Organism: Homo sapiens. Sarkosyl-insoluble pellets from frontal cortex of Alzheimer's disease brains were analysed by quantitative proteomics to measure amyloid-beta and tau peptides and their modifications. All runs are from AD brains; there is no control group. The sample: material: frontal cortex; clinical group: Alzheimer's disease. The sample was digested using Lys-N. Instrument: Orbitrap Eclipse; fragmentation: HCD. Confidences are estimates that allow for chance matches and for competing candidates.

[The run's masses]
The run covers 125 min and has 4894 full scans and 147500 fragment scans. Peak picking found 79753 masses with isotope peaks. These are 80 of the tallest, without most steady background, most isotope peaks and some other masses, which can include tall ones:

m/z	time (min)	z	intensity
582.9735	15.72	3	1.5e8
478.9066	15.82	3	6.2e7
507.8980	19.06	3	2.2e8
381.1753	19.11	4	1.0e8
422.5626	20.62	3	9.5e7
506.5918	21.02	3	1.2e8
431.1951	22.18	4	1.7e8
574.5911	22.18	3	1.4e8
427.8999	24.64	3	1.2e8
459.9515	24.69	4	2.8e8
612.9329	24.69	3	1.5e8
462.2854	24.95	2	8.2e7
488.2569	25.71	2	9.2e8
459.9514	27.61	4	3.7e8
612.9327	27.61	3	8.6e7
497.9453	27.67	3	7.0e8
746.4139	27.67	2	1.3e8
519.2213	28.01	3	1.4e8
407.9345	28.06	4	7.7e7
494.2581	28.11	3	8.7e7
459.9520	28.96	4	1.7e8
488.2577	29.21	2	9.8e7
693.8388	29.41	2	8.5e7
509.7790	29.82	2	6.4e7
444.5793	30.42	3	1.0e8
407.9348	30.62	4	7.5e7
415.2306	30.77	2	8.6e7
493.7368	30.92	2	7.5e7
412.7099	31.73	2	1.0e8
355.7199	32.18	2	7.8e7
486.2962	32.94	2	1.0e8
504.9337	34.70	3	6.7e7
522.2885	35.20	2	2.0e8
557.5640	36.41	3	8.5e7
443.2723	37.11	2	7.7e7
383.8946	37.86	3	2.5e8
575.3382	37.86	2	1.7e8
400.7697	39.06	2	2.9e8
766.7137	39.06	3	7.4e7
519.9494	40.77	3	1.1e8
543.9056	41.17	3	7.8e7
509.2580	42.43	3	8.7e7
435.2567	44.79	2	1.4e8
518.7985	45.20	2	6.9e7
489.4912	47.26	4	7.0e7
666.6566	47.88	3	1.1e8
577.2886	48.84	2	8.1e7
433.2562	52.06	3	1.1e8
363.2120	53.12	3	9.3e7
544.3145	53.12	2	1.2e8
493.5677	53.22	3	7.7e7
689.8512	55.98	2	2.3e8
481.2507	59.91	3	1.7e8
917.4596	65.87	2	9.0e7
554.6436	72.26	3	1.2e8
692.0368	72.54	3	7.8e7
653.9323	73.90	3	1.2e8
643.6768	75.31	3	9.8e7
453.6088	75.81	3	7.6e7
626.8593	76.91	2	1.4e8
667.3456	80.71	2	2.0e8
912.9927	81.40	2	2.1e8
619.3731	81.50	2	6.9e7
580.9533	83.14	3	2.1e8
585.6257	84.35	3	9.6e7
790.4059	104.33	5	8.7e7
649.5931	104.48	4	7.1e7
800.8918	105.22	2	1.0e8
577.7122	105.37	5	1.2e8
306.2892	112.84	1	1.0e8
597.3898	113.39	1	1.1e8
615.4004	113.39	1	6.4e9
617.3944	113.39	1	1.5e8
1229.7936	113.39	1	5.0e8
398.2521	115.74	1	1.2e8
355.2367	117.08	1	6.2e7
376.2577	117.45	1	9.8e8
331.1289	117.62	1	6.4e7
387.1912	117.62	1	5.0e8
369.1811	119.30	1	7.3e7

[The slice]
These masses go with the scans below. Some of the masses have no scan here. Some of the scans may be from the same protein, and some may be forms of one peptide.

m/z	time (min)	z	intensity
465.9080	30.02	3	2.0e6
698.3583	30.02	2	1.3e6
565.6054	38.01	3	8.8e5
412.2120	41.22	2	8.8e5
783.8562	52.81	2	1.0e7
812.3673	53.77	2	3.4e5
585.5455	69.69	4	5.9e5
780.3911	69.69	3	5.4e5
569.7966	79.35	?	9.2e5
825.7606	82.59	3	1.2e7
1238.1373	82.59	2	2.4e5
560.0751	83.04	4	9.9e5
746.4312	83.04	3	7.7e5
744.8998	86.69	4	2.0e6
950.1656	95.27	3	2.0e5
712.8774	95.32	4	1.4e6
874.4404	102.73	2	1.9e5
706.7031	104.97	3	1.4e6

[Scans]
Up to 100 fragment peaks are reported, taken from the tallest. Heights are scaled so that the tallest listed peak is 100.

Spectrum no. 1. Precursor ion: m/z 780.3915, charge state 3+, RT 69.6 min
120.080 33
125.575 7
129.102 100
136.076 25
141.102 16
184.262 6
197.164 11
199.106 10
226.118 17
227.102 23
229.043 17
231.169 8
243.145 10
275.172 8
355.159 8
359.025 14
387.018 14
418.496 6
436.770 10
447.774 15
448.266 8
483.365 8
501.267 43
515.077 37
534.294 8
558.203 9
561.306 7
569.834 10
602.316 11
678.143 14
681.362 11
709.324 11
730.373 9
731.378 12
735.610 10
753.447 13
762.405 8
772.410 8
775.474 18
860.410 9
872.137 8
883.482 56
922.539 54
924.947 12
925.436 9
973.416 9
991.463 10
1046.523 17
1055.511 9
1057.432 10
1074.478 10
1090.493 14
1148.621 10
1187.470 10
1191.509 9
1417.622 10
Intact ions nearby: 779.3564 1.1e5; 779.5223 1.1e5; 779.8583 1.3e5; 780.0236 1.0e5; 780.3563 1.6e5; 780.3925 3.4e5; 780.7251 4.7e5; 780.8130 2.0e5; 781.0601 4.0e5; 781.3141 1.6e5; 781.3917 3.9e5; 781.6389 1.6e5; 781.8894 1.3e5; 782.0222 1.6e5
Possible sequences:
1. KIKIYEFPETDDEEENKLV [90%]
Peak identities: 120.080 is Imm-F | 136.076 is Imm-Y | 231.169 is y2 | 483.365 is b4 | 534.294 is internal KIYE | 558.203 is internal PETDD | 709.324 is y12++ | 731.378 is b12-H2O++ | 775.474 is b6 | 860.410 is b14-H2O++ | 922.539 is b7 | 924.947 is b15-H2O++ | 925.436 is b15-NH3++ | 1090.493 is y9 | 1148.621 is b9 | 1417.622 is y12

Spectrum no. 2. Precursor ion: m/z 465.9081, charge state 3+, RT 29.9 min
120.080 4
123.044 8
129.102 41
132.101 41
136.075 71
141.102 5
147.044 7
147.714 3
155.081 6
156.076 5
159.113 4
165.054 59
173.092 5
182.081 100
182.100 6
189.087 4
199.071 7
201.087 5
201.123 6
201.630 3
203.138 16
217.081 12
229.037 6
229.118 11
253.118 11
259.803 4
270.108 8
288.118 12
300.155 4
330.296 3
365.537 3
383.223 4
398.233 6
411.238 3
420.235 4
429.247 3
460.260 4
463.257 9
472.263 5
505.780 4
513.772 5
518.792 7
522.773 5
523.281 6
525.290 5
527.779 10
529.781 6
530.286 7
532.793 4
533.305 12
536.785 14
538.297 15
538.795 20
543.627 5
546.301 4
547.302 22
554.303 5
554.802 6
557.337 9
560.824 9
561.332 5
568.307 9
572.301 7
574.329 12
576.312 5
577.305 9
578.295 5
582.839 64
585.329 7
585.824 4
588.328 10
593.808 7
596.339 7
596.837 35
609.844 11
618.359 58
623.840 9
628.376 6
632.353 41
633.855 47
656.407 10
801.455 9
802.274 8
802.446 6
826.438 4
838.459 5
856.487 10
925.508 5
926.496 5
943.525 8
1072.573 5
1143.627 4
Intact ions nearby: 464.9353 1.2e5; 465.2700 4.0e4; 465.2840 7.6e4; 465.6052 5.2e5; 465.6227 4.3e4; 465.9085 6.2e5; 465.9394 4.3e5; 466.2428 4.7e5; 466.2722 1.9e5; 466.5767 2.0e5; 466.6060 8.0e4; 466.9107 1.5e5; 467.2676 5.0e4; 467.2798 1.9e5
Possible sequences:
1. KKNSVVEASEAAY [99%]
Peak identities: 129.102 is b2++ | 136.075 is Imm-Y | 182.081 is y1 | 253.118 is y2 | 270.108 is internal EAS-H2O | 288.118 is internal EAS | 300.155 is internal VEA | 420.235 is b8-NH3++ | 429.247 is internal KNSV | 463.257 is b9-H2O++ | 472.263 is b9++ | 527.779 is b10-H2O++ | 536.785 is b10++ | 557.337 is b5 | 572.301 is b11++ | 656.407 is b6 | 856.487 is b8 | 925.508 is b9-H2O | 926.496 is b9-NH3 | 943.525 is b9

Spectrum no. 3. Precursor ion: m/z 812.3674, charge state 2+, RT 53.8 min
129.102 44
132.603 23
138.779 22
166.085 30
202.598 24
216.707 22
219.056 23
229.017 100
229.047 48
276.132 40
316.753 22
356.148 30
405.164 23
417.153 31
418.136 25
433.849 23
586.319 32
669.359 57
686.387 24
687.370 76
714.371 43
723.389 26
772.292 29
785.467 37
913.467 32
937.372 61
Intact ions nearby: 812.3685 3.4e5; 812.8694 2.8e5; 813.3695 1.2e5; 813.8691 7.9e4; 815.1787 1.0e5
Possible sequences:
1. KAD[+57.0215]TLTPEEC[+57.0215]QQF [20%]
2. [+57.0215]-KADTLTPEEC[+57.0215]QQF [20%]
Localization is not certain.
Peak identities (top candidate): 166.085 is y1 | 276.132 is y2-H2O | 356.148 is internal PEE | 417.153 is internal C[+57.0215]QQ | 418.136 is internal EC[+57.0215]Q | 586.319 is b5 | 669.359 is b6-H2O | 687.370 is b6 | 772.292 is internal PEEC[+57.0215]QQ | 913.467 is b8 | 937.372 is y7

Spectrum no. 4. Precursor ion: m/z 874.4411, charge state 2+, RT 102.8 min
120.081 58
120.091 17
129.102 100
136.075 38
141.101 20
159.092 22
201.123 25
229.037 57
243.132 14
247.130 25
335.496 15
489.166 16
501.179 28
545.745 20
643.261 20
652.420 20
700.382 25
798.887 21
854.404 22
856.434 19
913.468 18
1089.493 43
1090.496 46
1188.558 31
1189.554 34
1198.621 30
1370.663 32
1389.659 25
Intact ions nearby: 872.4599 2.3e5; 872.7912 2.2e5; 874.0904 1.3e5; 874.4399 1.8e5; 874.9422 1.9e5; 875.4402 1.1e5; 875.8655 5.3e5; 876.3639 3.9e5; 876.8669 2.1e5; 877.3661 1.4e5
Possible sequences:
1. KELETVC[+57.0215]NDVLSLLD [90%]
Peak identities: 247.130 is y2 | 700.382 is b6 | 1089.493 is b9 | 1090.496 is b9 isotope | 1188.558 is b10 | 1189.554 is b10 isotope | 1370.663 is b12-H2O

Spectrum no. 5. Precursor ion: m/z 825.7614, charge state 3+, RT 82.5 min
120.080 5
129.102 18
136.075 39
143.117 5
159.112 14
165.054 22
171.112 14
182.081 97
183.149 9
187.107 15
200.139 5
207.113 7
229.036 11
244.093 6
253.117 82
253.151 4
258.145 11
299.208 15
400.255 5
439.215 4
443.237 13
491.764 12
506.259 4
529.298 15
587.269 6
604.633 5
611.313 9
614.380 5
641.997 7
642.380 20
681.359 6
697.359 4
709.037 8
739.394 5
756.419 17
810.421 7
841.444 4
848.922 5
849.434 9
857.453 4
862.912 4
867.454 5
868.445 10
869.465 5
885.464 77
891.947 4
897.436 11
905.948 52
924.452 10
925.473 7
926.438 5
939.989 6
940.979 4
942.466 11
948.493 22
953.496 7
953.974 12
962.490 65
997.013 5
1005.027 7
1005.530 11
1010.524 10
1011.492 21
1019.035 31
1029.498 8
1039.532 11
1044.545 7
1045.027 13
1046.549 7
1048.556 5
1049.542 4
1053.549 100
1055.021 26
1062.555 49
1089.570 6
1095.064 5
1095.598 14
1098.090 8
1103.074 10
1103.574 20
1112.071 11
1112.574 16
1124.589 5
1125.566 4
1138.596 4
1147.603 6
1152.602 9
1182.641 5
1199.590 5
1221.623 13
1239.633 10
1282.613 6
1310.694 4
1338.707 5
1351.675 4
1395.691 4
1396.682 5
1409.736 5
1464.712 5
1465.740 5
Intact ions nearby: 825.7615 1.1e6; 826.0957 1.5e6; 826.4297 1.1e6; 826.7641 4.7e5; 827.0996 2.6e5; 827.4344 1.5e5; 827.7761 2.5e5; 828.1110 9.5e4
Possible sequences:
1. KAVTELNEPLSNEDRNLLSVAY [99%]
Peak identities: 136.075 is Imm-Y | 143.117 is internal AV-CO | 159.112 is internal SV-CO | 171.112 is internal AV | 182.081 is y1 | 187.107 is internal SV | 200.139 is b2 | 244.093 is internal NE | 253.117 is y2 | 258.145 is internal SVA | 299.208 is b3 | 400.255 is b4 | 439.215 is y4 | 443.237 is b8++ | 491.764 is b9++ | 529.298 is b5 | 642.380 is b6 | 739.394 is b7-NH3 | 756.419 is b7 | 848.922 is b15++ | 867.454 is b8-H2O | 868.445 is b8-NH3 | 885.464 is b8 | 897.436 is b16-NH3++ | 905.948 is b16++ | 953.496 is b17-H2O++ | 953.974 is b17-NH3++ | 962.490 is b17++ | 1010.524 is b18-NH3++ | 1019.035 is b18++ | 1029.498 is y18-H2O++ | 1053.549 is b19-H2O++ | 1062.555 is b19++ | 1095.598 is b10 | 1103.074 is b20-H2O++ | 1103.574 is b20-NH3++ | 1112.071 is b20++ | 1112.574 is b20++ isotope | 1147.603 is b21++ | 1182.641 is b11

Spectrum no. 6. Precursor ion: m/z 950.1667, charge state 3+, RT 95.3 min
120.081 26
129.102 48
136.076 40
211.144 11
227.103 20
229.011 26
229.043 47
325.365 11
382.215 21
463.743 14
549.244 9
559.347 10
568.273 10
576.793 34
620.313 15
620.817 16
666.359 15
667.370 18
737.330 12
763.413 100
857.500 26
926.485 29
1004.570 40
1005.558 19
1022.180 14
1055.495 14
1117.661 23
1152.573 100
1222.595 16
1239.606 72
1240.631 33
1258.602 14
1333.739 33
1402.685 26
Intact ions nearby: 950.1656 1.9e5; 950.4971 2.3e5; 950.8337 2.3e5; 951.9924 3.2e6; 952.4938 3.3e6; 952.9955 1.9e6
Possible sequences:
1. KSTLINSLFLTDLYSPEYPGPSHRI [90%]
Peak identities: 120.081 is Imm-F | 136.076 is Imm-Y | 227.103 is internal PE | 382.215 is y7++ | 463.743 is y8++ | 568.273 is y10-NH3++ | 576.793 is y10++ | 620.313 is y11++ | 620.817 is y11++ isotope | 666.359 is y6 | 667.370 is b12++ | 763.413 is y7 | 857.500 is b8 | 926.485 is y8 | 1004.570 is b9 | 1117.661 is b10 | 1152.573 is y10 | 1222.595 is y11-NH3 | 1239.606 is y11 | 1333.739 is b12 | 1402.685 is y12

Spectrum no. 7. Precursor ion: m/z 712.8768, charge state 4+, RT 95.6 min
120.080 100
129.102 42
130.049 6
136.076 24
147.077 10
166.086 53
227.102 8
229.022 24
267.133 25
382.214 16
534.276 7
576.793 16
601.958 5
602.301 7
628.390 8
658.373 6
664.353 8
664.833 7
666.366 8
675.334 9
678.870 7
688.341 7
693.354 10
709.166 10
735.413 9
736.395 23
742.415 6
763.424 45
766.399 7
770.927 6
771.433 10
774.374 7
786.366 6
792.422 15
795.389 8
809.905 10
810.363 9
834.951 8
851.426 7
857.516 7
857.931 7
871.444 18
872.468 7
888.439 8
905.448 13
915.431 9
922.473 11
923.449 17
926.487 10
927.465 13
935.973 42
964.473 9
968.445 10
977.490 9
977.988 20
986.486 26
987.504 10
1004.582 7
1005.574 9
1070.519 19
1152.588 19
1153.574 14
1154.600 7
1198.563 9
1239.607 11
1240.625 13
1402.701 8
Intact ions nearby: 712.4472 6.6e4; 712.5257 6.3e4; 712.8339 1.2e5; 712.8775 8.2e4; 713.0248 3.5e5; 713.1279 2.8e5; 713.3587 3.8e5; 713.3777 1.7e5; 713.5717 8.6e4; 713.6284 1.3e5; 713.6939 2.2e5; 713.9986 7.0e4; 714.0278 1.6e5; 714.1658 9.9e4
The same neutral mass as scan 6, in a different charge state and at about the same time. Recurring here: scan 6's y6, y7, y7++, y8, y10, y10++, y11 and y12.
Possible sequences:
1. KSTLINSLFLTDLYSPEYPGPSHRI [90%]
Peak identities: 120.080 is Imm-F | 136.076 is Imm-Y | 382.214 is y7++ | 576.793 is y10++ | 658.373 is b12-H2O++ | 666.366 is y6 | 763.424 is y7 | 857.516 is b8 | 926.487 is y8 | 987.504 is y17-H2O++ | 1004.582 is b9 | 1152.588 is y10 | 1153.574 is y20++ | 1239.607 is y11 | 1402.701 is y12
Likely interfering peptide: KKDFSSVFQFLREEETF (3+, m/z 713.03): 166.086 is y1 | 267.133 is y2 | 693.354 is b6 | 792.422 is b7 | 810.363 is y6 | 923.449 is y7 | 1070.519 is y8

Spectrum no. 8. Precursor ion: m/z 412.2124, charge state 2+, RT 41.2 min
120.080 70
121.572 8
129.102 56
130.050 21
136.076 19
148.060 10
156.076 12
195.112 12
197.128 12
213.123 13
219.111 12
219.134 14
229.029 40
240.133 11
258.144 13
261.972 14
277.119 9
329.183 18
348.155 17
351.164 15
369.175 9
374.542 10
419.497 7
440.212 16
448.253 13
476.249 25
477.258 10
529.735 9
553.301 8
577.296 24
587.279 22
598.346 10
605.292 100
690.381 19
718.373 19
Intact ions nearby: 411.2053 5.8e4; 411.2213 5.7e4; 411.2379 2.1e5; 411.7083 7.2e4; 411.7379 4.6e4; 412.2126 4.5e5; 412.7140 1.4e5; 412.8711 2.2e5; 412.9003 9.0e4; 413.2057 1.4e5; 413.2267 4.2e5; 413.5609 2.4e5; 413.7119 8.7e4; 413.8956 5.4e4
Possible sequences:
1. KEAFEIS [90%]
Peak identities: 120.080 is Imm-F | 219.111 is internal AF | 219.134 is y2 | 240.133 is b2-H2O | 258.144 is b2 | 277.119 is internal FE | 329.183 is b3 | 348.155 is internal EAF | 448.253 is a4 | 476.249 is b4 | 577.296 is a5 | 587.279 is b5-H2O | 605.292 is b5 | 690.381 is a6 | 718.373 is b6

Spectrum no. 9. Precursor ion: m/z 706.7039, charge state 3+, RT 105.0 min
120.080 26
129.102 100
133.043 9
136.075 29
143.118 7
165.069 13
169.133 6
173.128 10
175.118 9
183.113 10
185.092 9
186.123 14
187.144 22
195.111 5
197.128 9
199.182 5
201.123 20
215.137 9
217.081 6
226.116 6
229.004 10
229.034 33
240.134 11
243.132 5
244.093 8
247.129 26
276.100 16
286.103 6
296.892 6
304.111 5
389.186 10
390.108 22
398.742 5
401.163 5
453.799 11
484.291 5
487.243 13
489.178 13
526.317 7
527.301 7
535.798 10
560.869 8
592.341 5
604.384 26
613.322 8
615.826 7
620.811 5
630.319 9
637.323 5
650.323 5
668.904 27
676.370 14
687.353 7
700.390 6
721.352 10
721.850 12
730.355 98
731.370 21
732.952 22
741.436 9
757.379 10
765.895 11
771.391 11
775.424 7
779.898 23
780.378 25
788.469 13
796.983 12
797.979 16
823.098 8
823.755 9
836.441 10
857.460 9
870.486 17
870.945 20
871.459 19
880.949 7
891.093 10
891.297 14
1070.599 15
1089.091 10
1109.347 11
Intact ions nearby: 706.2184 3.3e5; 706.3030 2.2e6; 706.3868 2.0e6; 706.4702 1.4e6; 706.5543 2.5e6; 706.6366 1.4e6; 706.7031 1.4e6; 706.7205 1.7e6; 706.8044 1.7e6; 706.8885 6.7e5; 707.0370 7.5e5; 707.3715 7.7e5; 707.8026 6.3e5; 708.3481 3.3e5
Possible sequences:
1. KIEKELETVC[+57.0215]NDVLSLLD [90%]
Peak identities: 133.043 is Imm-C(cam) | 247.129 is y2 | 390.108 is internal C[+57.0215]ND | 527.301 is b9-NH3++ | 535.798 is b9++ | 615.826 is b10++ | 721.352 is b12-H2O++ | 721.850 is b12-NH3++ | 730.355 is b12++ | 741.436 is b6 | 771.391 is b13-NH3++ | 779.898 is b13++ | 836.441 is b14++ | 870.486 is b7 | 870.945 is b15-H2O++ | 1070.599 is b9

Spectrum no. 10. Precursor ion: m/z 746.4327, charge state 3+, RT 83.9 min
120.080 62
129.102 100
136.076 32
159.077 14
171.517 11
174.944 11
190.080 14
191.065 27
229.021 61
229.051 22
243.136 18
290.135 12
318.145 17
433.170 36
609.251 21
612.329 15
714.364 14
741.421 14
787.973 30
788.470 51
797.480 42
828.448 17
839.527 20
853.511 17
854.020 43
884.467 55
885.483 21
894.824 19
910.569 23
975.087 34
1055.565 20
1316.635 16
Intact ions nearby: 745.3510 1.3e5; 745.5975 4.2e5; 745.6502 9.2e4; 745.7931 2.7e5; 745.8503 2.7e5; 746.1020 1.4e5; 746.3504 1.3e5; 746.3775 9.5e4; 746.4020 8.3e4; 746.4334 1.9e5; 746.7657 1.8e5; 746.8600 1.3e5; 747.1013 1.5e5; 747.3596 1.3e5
Possible sequences:
1. KIKDRLPLAVVGSN[+0.9840]TIIEVNG [70%]
Peak identities: 788.470 is b15-H2O++ | 797.480 is b15++ | 854.020 is b16++ | 910.569 is b17++ | 975.087 is b18++

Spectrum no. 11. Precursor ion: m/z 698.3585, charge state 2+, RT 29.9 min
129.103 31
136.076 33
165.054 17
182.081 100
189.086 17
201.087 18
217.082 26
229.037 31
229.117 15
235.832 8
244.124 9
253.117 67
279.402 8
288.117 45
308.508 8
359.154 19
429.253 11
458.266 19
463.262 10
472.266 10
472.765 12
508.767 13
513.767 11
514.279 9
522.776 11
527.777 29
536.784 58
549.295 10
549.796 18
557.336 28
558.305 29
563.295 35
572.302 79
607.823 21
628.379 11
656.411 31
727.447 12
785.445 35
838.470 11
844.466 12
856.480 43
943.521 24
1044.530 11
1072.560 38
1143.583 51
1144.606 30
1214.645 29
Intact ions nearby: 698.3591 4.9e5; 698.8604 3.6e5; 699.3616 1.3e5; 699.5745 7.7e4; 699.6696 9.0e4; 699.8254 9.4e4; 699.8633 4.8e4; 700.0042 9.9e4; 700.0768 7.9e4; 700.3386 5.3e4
The same neutral mass as scan 2, at another charge and at about the same time. Recurring here: scan 2's b6, b8, b9, b9++, b10++, b11++, y1 and y2.
Possible sequences:
1. KKNSVVEASEAAY [99%]
Peak identities: 136.076 is Imm-Y | 182.081 is y1 | 189.086 is internal SE-CO | 201.087 is internal EA | 217.082 is internal SE | 229.117 is internal VE | 253.117 is y2 | 288.117 is internal EAS | 359.154 is internal ASEA | 458.266 is b4 | 463.262 is b9-H2O++ | 472.266 is b9++ | 472.765 is b9++ isotope | 527.777 is b10-H2O++ | 536.784 is b10++ | 557.336 is b5 | 563.295 is b11-H2O++ | 572.302 is b11++ | 607.823 is b12++ | 656.411 is b6 | 785.445 is b7 | 838.470 is b8-H2O | 856.480 is b8 | 943.521 is b9 | 1072.560 is b10 | 1143.583 is b11 | 1214.645 is b12

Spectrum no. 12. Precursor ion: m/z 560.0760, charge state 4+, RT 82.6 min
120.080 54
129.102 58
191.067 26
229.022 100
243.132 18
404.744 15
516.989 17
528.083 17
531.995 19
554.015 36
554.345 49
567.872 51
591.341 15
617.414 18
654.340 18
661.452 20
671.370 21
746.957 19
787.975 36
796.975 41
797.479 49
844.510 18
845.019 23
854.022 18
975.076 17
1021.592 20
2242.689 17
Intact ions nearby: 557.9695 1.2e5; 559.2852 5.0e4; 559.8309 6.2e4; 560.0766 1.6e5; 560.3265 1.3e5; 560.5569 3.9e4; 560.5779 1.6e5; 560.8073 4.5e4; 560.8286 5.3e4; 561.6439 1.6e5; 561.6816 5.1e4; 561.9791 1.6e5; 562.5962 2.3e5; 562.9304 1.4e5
Possible sequences:
1. KIKDRLPLAVVGSN[+0.9840]TIIEVNG [75%]
2. KIKDRLPLAVVGSNTIIEVN[+0.9840]G [10%]
Localization is not certain.
Peak identities (top candidate): 531.995 is b15+++ | 567.872 is b10++ | 617.414 is b11++ | 746.957 is b14++ | 797.479 is b15++ | 845.019 is b16-H2O++ | 854.022 is b16++ | 975.076 is b18++

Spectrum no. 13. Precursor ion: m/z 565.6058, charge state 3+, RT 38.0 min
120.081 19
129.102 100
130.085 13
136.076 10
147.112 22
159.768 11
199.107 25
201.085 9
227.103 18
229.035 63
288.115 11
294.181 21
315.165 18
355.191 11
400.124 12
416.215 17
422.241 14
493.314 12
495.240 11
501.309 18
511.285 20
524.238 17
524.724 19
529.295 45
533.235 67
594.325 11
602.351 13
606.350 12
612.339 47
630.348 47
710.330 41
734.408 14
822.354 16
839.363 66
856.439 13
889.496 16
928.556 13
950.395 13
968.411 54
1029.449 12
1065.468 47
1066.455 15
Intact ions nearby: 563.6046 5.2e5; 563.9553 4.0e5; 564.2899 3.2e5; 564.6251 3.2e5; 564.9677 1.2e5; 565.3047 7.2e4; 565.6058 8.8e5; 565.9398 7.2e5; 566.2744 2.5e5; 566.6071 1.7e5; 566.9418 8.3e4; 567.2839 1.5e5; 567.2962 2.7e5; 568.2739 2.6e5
Possible sequences:
1. KADTLTPEEC[+57.0215]QQFK [99%]
Peak identities: 120.081 is Imm-F | 129.102 is y1-H2O | 130.085 is y1-NH3 | 147.112 is y1 | 199.107 is internal TP | 227.103 is internal PE | 294.181 is y2 | 315.165 is b3 | 355.191 is b7-H2O++ | 416.215 is b4 | 422.241 is y3 | 511.285 is b5-H2O | 524.238 is y8-H2O++ | 524.724 is y8-NH3++ | 529.295 is b5 | 533.235 is y8++ | 602.351 is a6 | 612.339 is b6-H2O | 630.348 is b6 | 710.330 is y5 | 822.354 is y6-NH3 | 839.363 is y6 | 856.439 is b8 | 950.395 is y7-H2O | 968.411 is y7 | 1065.468 is y8

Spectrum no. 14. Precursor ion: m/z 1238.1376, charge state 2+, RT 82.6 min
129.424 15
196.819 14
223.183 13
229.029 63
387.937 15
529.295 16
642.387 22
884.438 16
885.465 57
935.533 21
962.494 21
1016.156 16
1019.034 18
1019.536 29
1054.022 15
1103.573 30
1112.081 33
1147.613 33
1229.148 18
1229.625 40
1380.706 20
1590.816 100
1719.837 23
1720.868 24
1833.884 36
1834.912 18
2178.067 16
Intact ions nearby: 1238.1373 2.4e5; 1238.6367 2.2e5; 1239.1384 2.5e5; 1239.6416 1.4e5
The same neutral mass as scan 5, at another charge and at about the same time. The peaks in common include that scan's b5, b6, b8, b17++, b18++, b20++ and b21++.
Possible sequences:
1. KAVTELNEPLSNEDRNLLSVAY [90%]
Peak identities: 529.295 is b5 | 642.387 is b6 | 885.465 is b8 | 935.533 is y8 | 962.494 is b17++ | 1019.034 is b18++ | 1019.536 is b18++ isotope | 1054.022 is b19-NH3++ | 1103.573 is b20-NH3++ | 1112.081 is b20++ | 1147.613 is b21++ | 1229.148 is p-H2O++ | 1229.625 is p-NH3++ | 1590.816 is y14 | 1719.837 is y15 | 1833.884 is y16

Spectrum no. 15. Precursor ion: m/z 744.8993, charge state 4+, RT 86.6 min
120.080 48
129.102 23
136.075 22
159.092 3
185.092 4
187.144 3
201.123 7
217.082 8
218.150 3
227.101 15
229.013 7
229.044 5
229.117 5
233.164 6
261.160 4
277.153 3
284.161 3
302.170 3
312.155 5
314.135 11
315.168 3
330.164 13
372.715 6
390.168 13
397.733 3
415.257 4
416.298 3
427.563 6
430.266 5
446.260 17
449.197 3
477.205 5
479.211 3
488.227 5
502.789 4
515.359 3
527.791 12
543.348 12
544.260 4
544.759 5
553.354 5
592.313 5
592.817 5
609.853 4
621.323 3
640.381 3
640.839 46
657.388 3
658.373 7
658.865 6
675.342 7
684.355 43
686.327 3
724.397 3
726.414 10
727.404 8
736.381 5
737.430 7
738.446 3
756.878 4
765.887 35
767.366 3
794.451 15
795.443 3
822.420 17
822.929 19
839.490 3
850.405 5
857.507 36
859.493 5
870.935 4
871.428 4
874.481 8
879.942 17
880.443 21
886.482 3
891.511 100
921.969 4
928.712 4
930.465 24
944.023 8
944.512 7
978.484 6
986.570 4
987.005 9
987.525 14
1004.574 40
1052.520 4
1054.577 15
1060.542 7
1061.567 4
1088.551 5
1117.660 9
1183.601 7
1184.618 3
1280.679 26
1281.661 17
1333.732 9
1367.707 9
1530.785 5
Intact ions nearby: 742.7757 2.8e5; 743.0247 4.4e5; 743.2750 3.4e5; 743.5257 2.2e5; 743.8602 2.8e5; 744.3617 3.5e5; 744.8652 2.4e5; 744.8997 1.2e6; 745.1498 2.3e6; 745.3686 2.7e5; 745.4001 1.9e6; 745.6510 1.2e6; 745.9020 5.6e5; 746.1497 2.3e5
Against scan 6, the neutral mass is about 128.09 Da heavier. The peaks in common include scan 6's b8, b9, b10 and b12. Moved by the same mass, divided by the ion's charge: scan 6's y6 to 794.451 (y7 here), y7 to 891.511 (y8 here), y7++ to 446.260 (y8++ here), y8 to 1054.577 (y9 here), y8++ to 527.791 (y9++ here).
Possible sequences:
1. KSTLINSLFLTDLYSPEYPGPSHRIK [99%]
Peak identities: 120.080 is Imm-F | 129.102 is y1-H2O | 136.075 is Imm-Y | 159.092 is b3++ | 185.092 is internal SP | 201.123 is internal SL | 217.082 is internal TD | 227.101 is internal PE | 229.117 is internal DL | 233.164 is internal LF-CO | 261.160 is internal LF | 277.153 is internal LY | 284.161 is internal STL-H2O | 302.170 is internal STL | 312.155 is internal LTD-H2O | 314.135 is internal SPE | 315.168 is internal INS | 330.164 is internal LTD | 372.715 is b7++ | 390.168 is internal PEY | 397.733 is y7++ | 415.257 is internal STLI | 416.298 is y3 | 427.563 is y11+++ | 430.266 is b4 | 446.260 is y8++ | 479.211 is internal DLYS | 502.789 is b9++ | 527.791 is y9++ | 543.348 is b5 | 553.354 is y4 | 592.313 is y10++ | 592.817 is y10++ isotope | 609.853 is b11++ | 640.381 is y5 | 640.839 is y11++ | 657.388 is b6 | 658.373 is b12-H2O++ | 658.865 is b12-NH3++ | 675.342 is y12-H2O++ | 684.355 is y12++ | 726.414 is b7-H2O | 727.404 is b7-NH3 | 737.430 is y6 | 756.878 is y13-H2O++ | 765.887 is y13++ | 794.451 is y7 | 822.420 is y14++ | 839.490 is b8-H2O | 857.507 is b8 | 870.935 is y15-H2O++ | 871.428 is y15-NH3++ | 874.481 is y8-NH3 | 879.942 is y15++ | 880.443 is y15++ isotope | 891.511 is y8 | 930.465 is y16++ | 978.484 is y17-NH3++ | 986.570 is b9-H2O | 987.005 is y17++ | 1004.574 is b9 | 1054.577 is y9 | 1060.542 is y18++ | 1117.660 is b10 | 1280.679 is y11 | 1333.732 is b12 | 1367.707 is y12 | 1530.785 is y13

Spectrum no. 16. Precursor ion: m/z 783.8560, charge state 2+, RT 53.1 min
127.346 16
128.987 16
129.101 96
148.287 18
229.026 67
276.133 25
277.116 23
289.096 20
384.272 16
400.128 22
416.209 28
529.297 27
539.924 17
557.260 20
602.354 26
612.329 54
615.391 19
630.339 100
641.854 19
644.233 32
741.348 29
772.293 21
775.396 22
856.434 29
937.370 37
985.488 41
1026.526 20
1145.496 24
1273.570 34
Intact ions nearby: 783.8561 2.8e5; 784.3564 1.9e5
Against scan 13, the neutral mass is about 128.10 Da lighter. Shared peaks include that scan's b4, b5, b6 and b8. Moved by the same mass: scan 13's y8 to 937.370 (y7 here).
Possible sequences:
1. KADTLTPEEC[+57.0215]QQF [99%]
Peak identities: 276.133 is y2-H2O | 277.116 is y2-NH3 | 289.096 is internal C[+57.0215]Q | 416.209 is b4 | 529.297 is b5 | 612.329 is b6-H2O | 630.339 is b6 | 644.233 is internal PEEC[+57.0215]Q | 772.293 is internal PEEC[+57.0215]QQ | 856.434 is b8 | 937.370 is y7 | 985.488 is b9 | 1145.496 is b10 | 1273.570 is b11

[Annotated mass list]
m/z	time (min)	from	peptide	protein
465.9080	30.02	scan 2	KKNSVVEASEAAY	YWHAH
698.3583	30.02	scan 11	KKNSVVEASEAAY	YWHAH
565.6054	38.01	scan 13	KADTLTPEEC[+57.0215]QQFK	SEPTIN7
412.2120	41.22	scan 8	KEAFEIS	YWHAH
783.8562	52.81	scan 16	KADTLTPEEC[+57.0215]QQF	SEPTIN7
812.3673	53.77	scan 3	KAD[+57.0215]TLTPEEC[+57.0215]QQF (only a guess)	SEPTIN7, if the peptide is right
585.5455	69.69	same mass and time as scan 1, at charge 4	KIKIYEFPETDDEEENKLV	SEPTIN7
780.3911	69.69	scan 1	KIKIYEFPETDDEEENKLV	SEPTIN7
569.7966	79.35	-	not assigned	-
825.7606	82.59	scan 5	KAVTELNEPLSNEDRNLLSVAY	YWHAH
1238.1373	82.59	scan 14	KAVTELNEPLSNEDRNLLSVAY	YWHAH
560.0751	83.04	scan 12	KIKDRLPLAVVGSN[+0.9840]TIIEVNG (site uncertain)	SEPTIN7
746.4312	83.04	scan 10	KIKDRLPLAVVGSN[+0.9840]TIIEVNG (uncertain)	SEPTIN7, if the peptide is right
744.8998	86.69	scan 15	KSTLINSLFLTDLYSPEYPGPSHRIK	SEPTIN7
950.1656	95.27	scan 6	KSTLINSLFLTDLYSPEYPGPSHRI	SEPTIN7
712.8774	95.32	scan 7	KSTLINSLFLTDLYSPEYPGPSHRI	SEPTIN7
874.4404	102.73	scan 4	KELETVC[+57.0215]NDVLSLLD	YWHAH
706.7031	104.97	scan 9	KIEKELETVC[+57.0215]NDVLSLLD	YWHAH

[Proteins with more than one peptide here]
- Scans 1, 6, 7, 12, 13, 15 and 16: 6 peptides of Septin-7 (SEPTIN7, Q16181). These scans cover residues 63-88, 195-208, 219-237 and 239-259 of its 437 residues. Scans 3 and 10 may belong here too.
- Scans 2, 4, 5, 8, 9, 11 and 14: 5 peptides of 14-3-3 protein eta (YWHAH, Q04917). These scans cover residues 28-49, 88-105 and 142-161 of its 246 residues.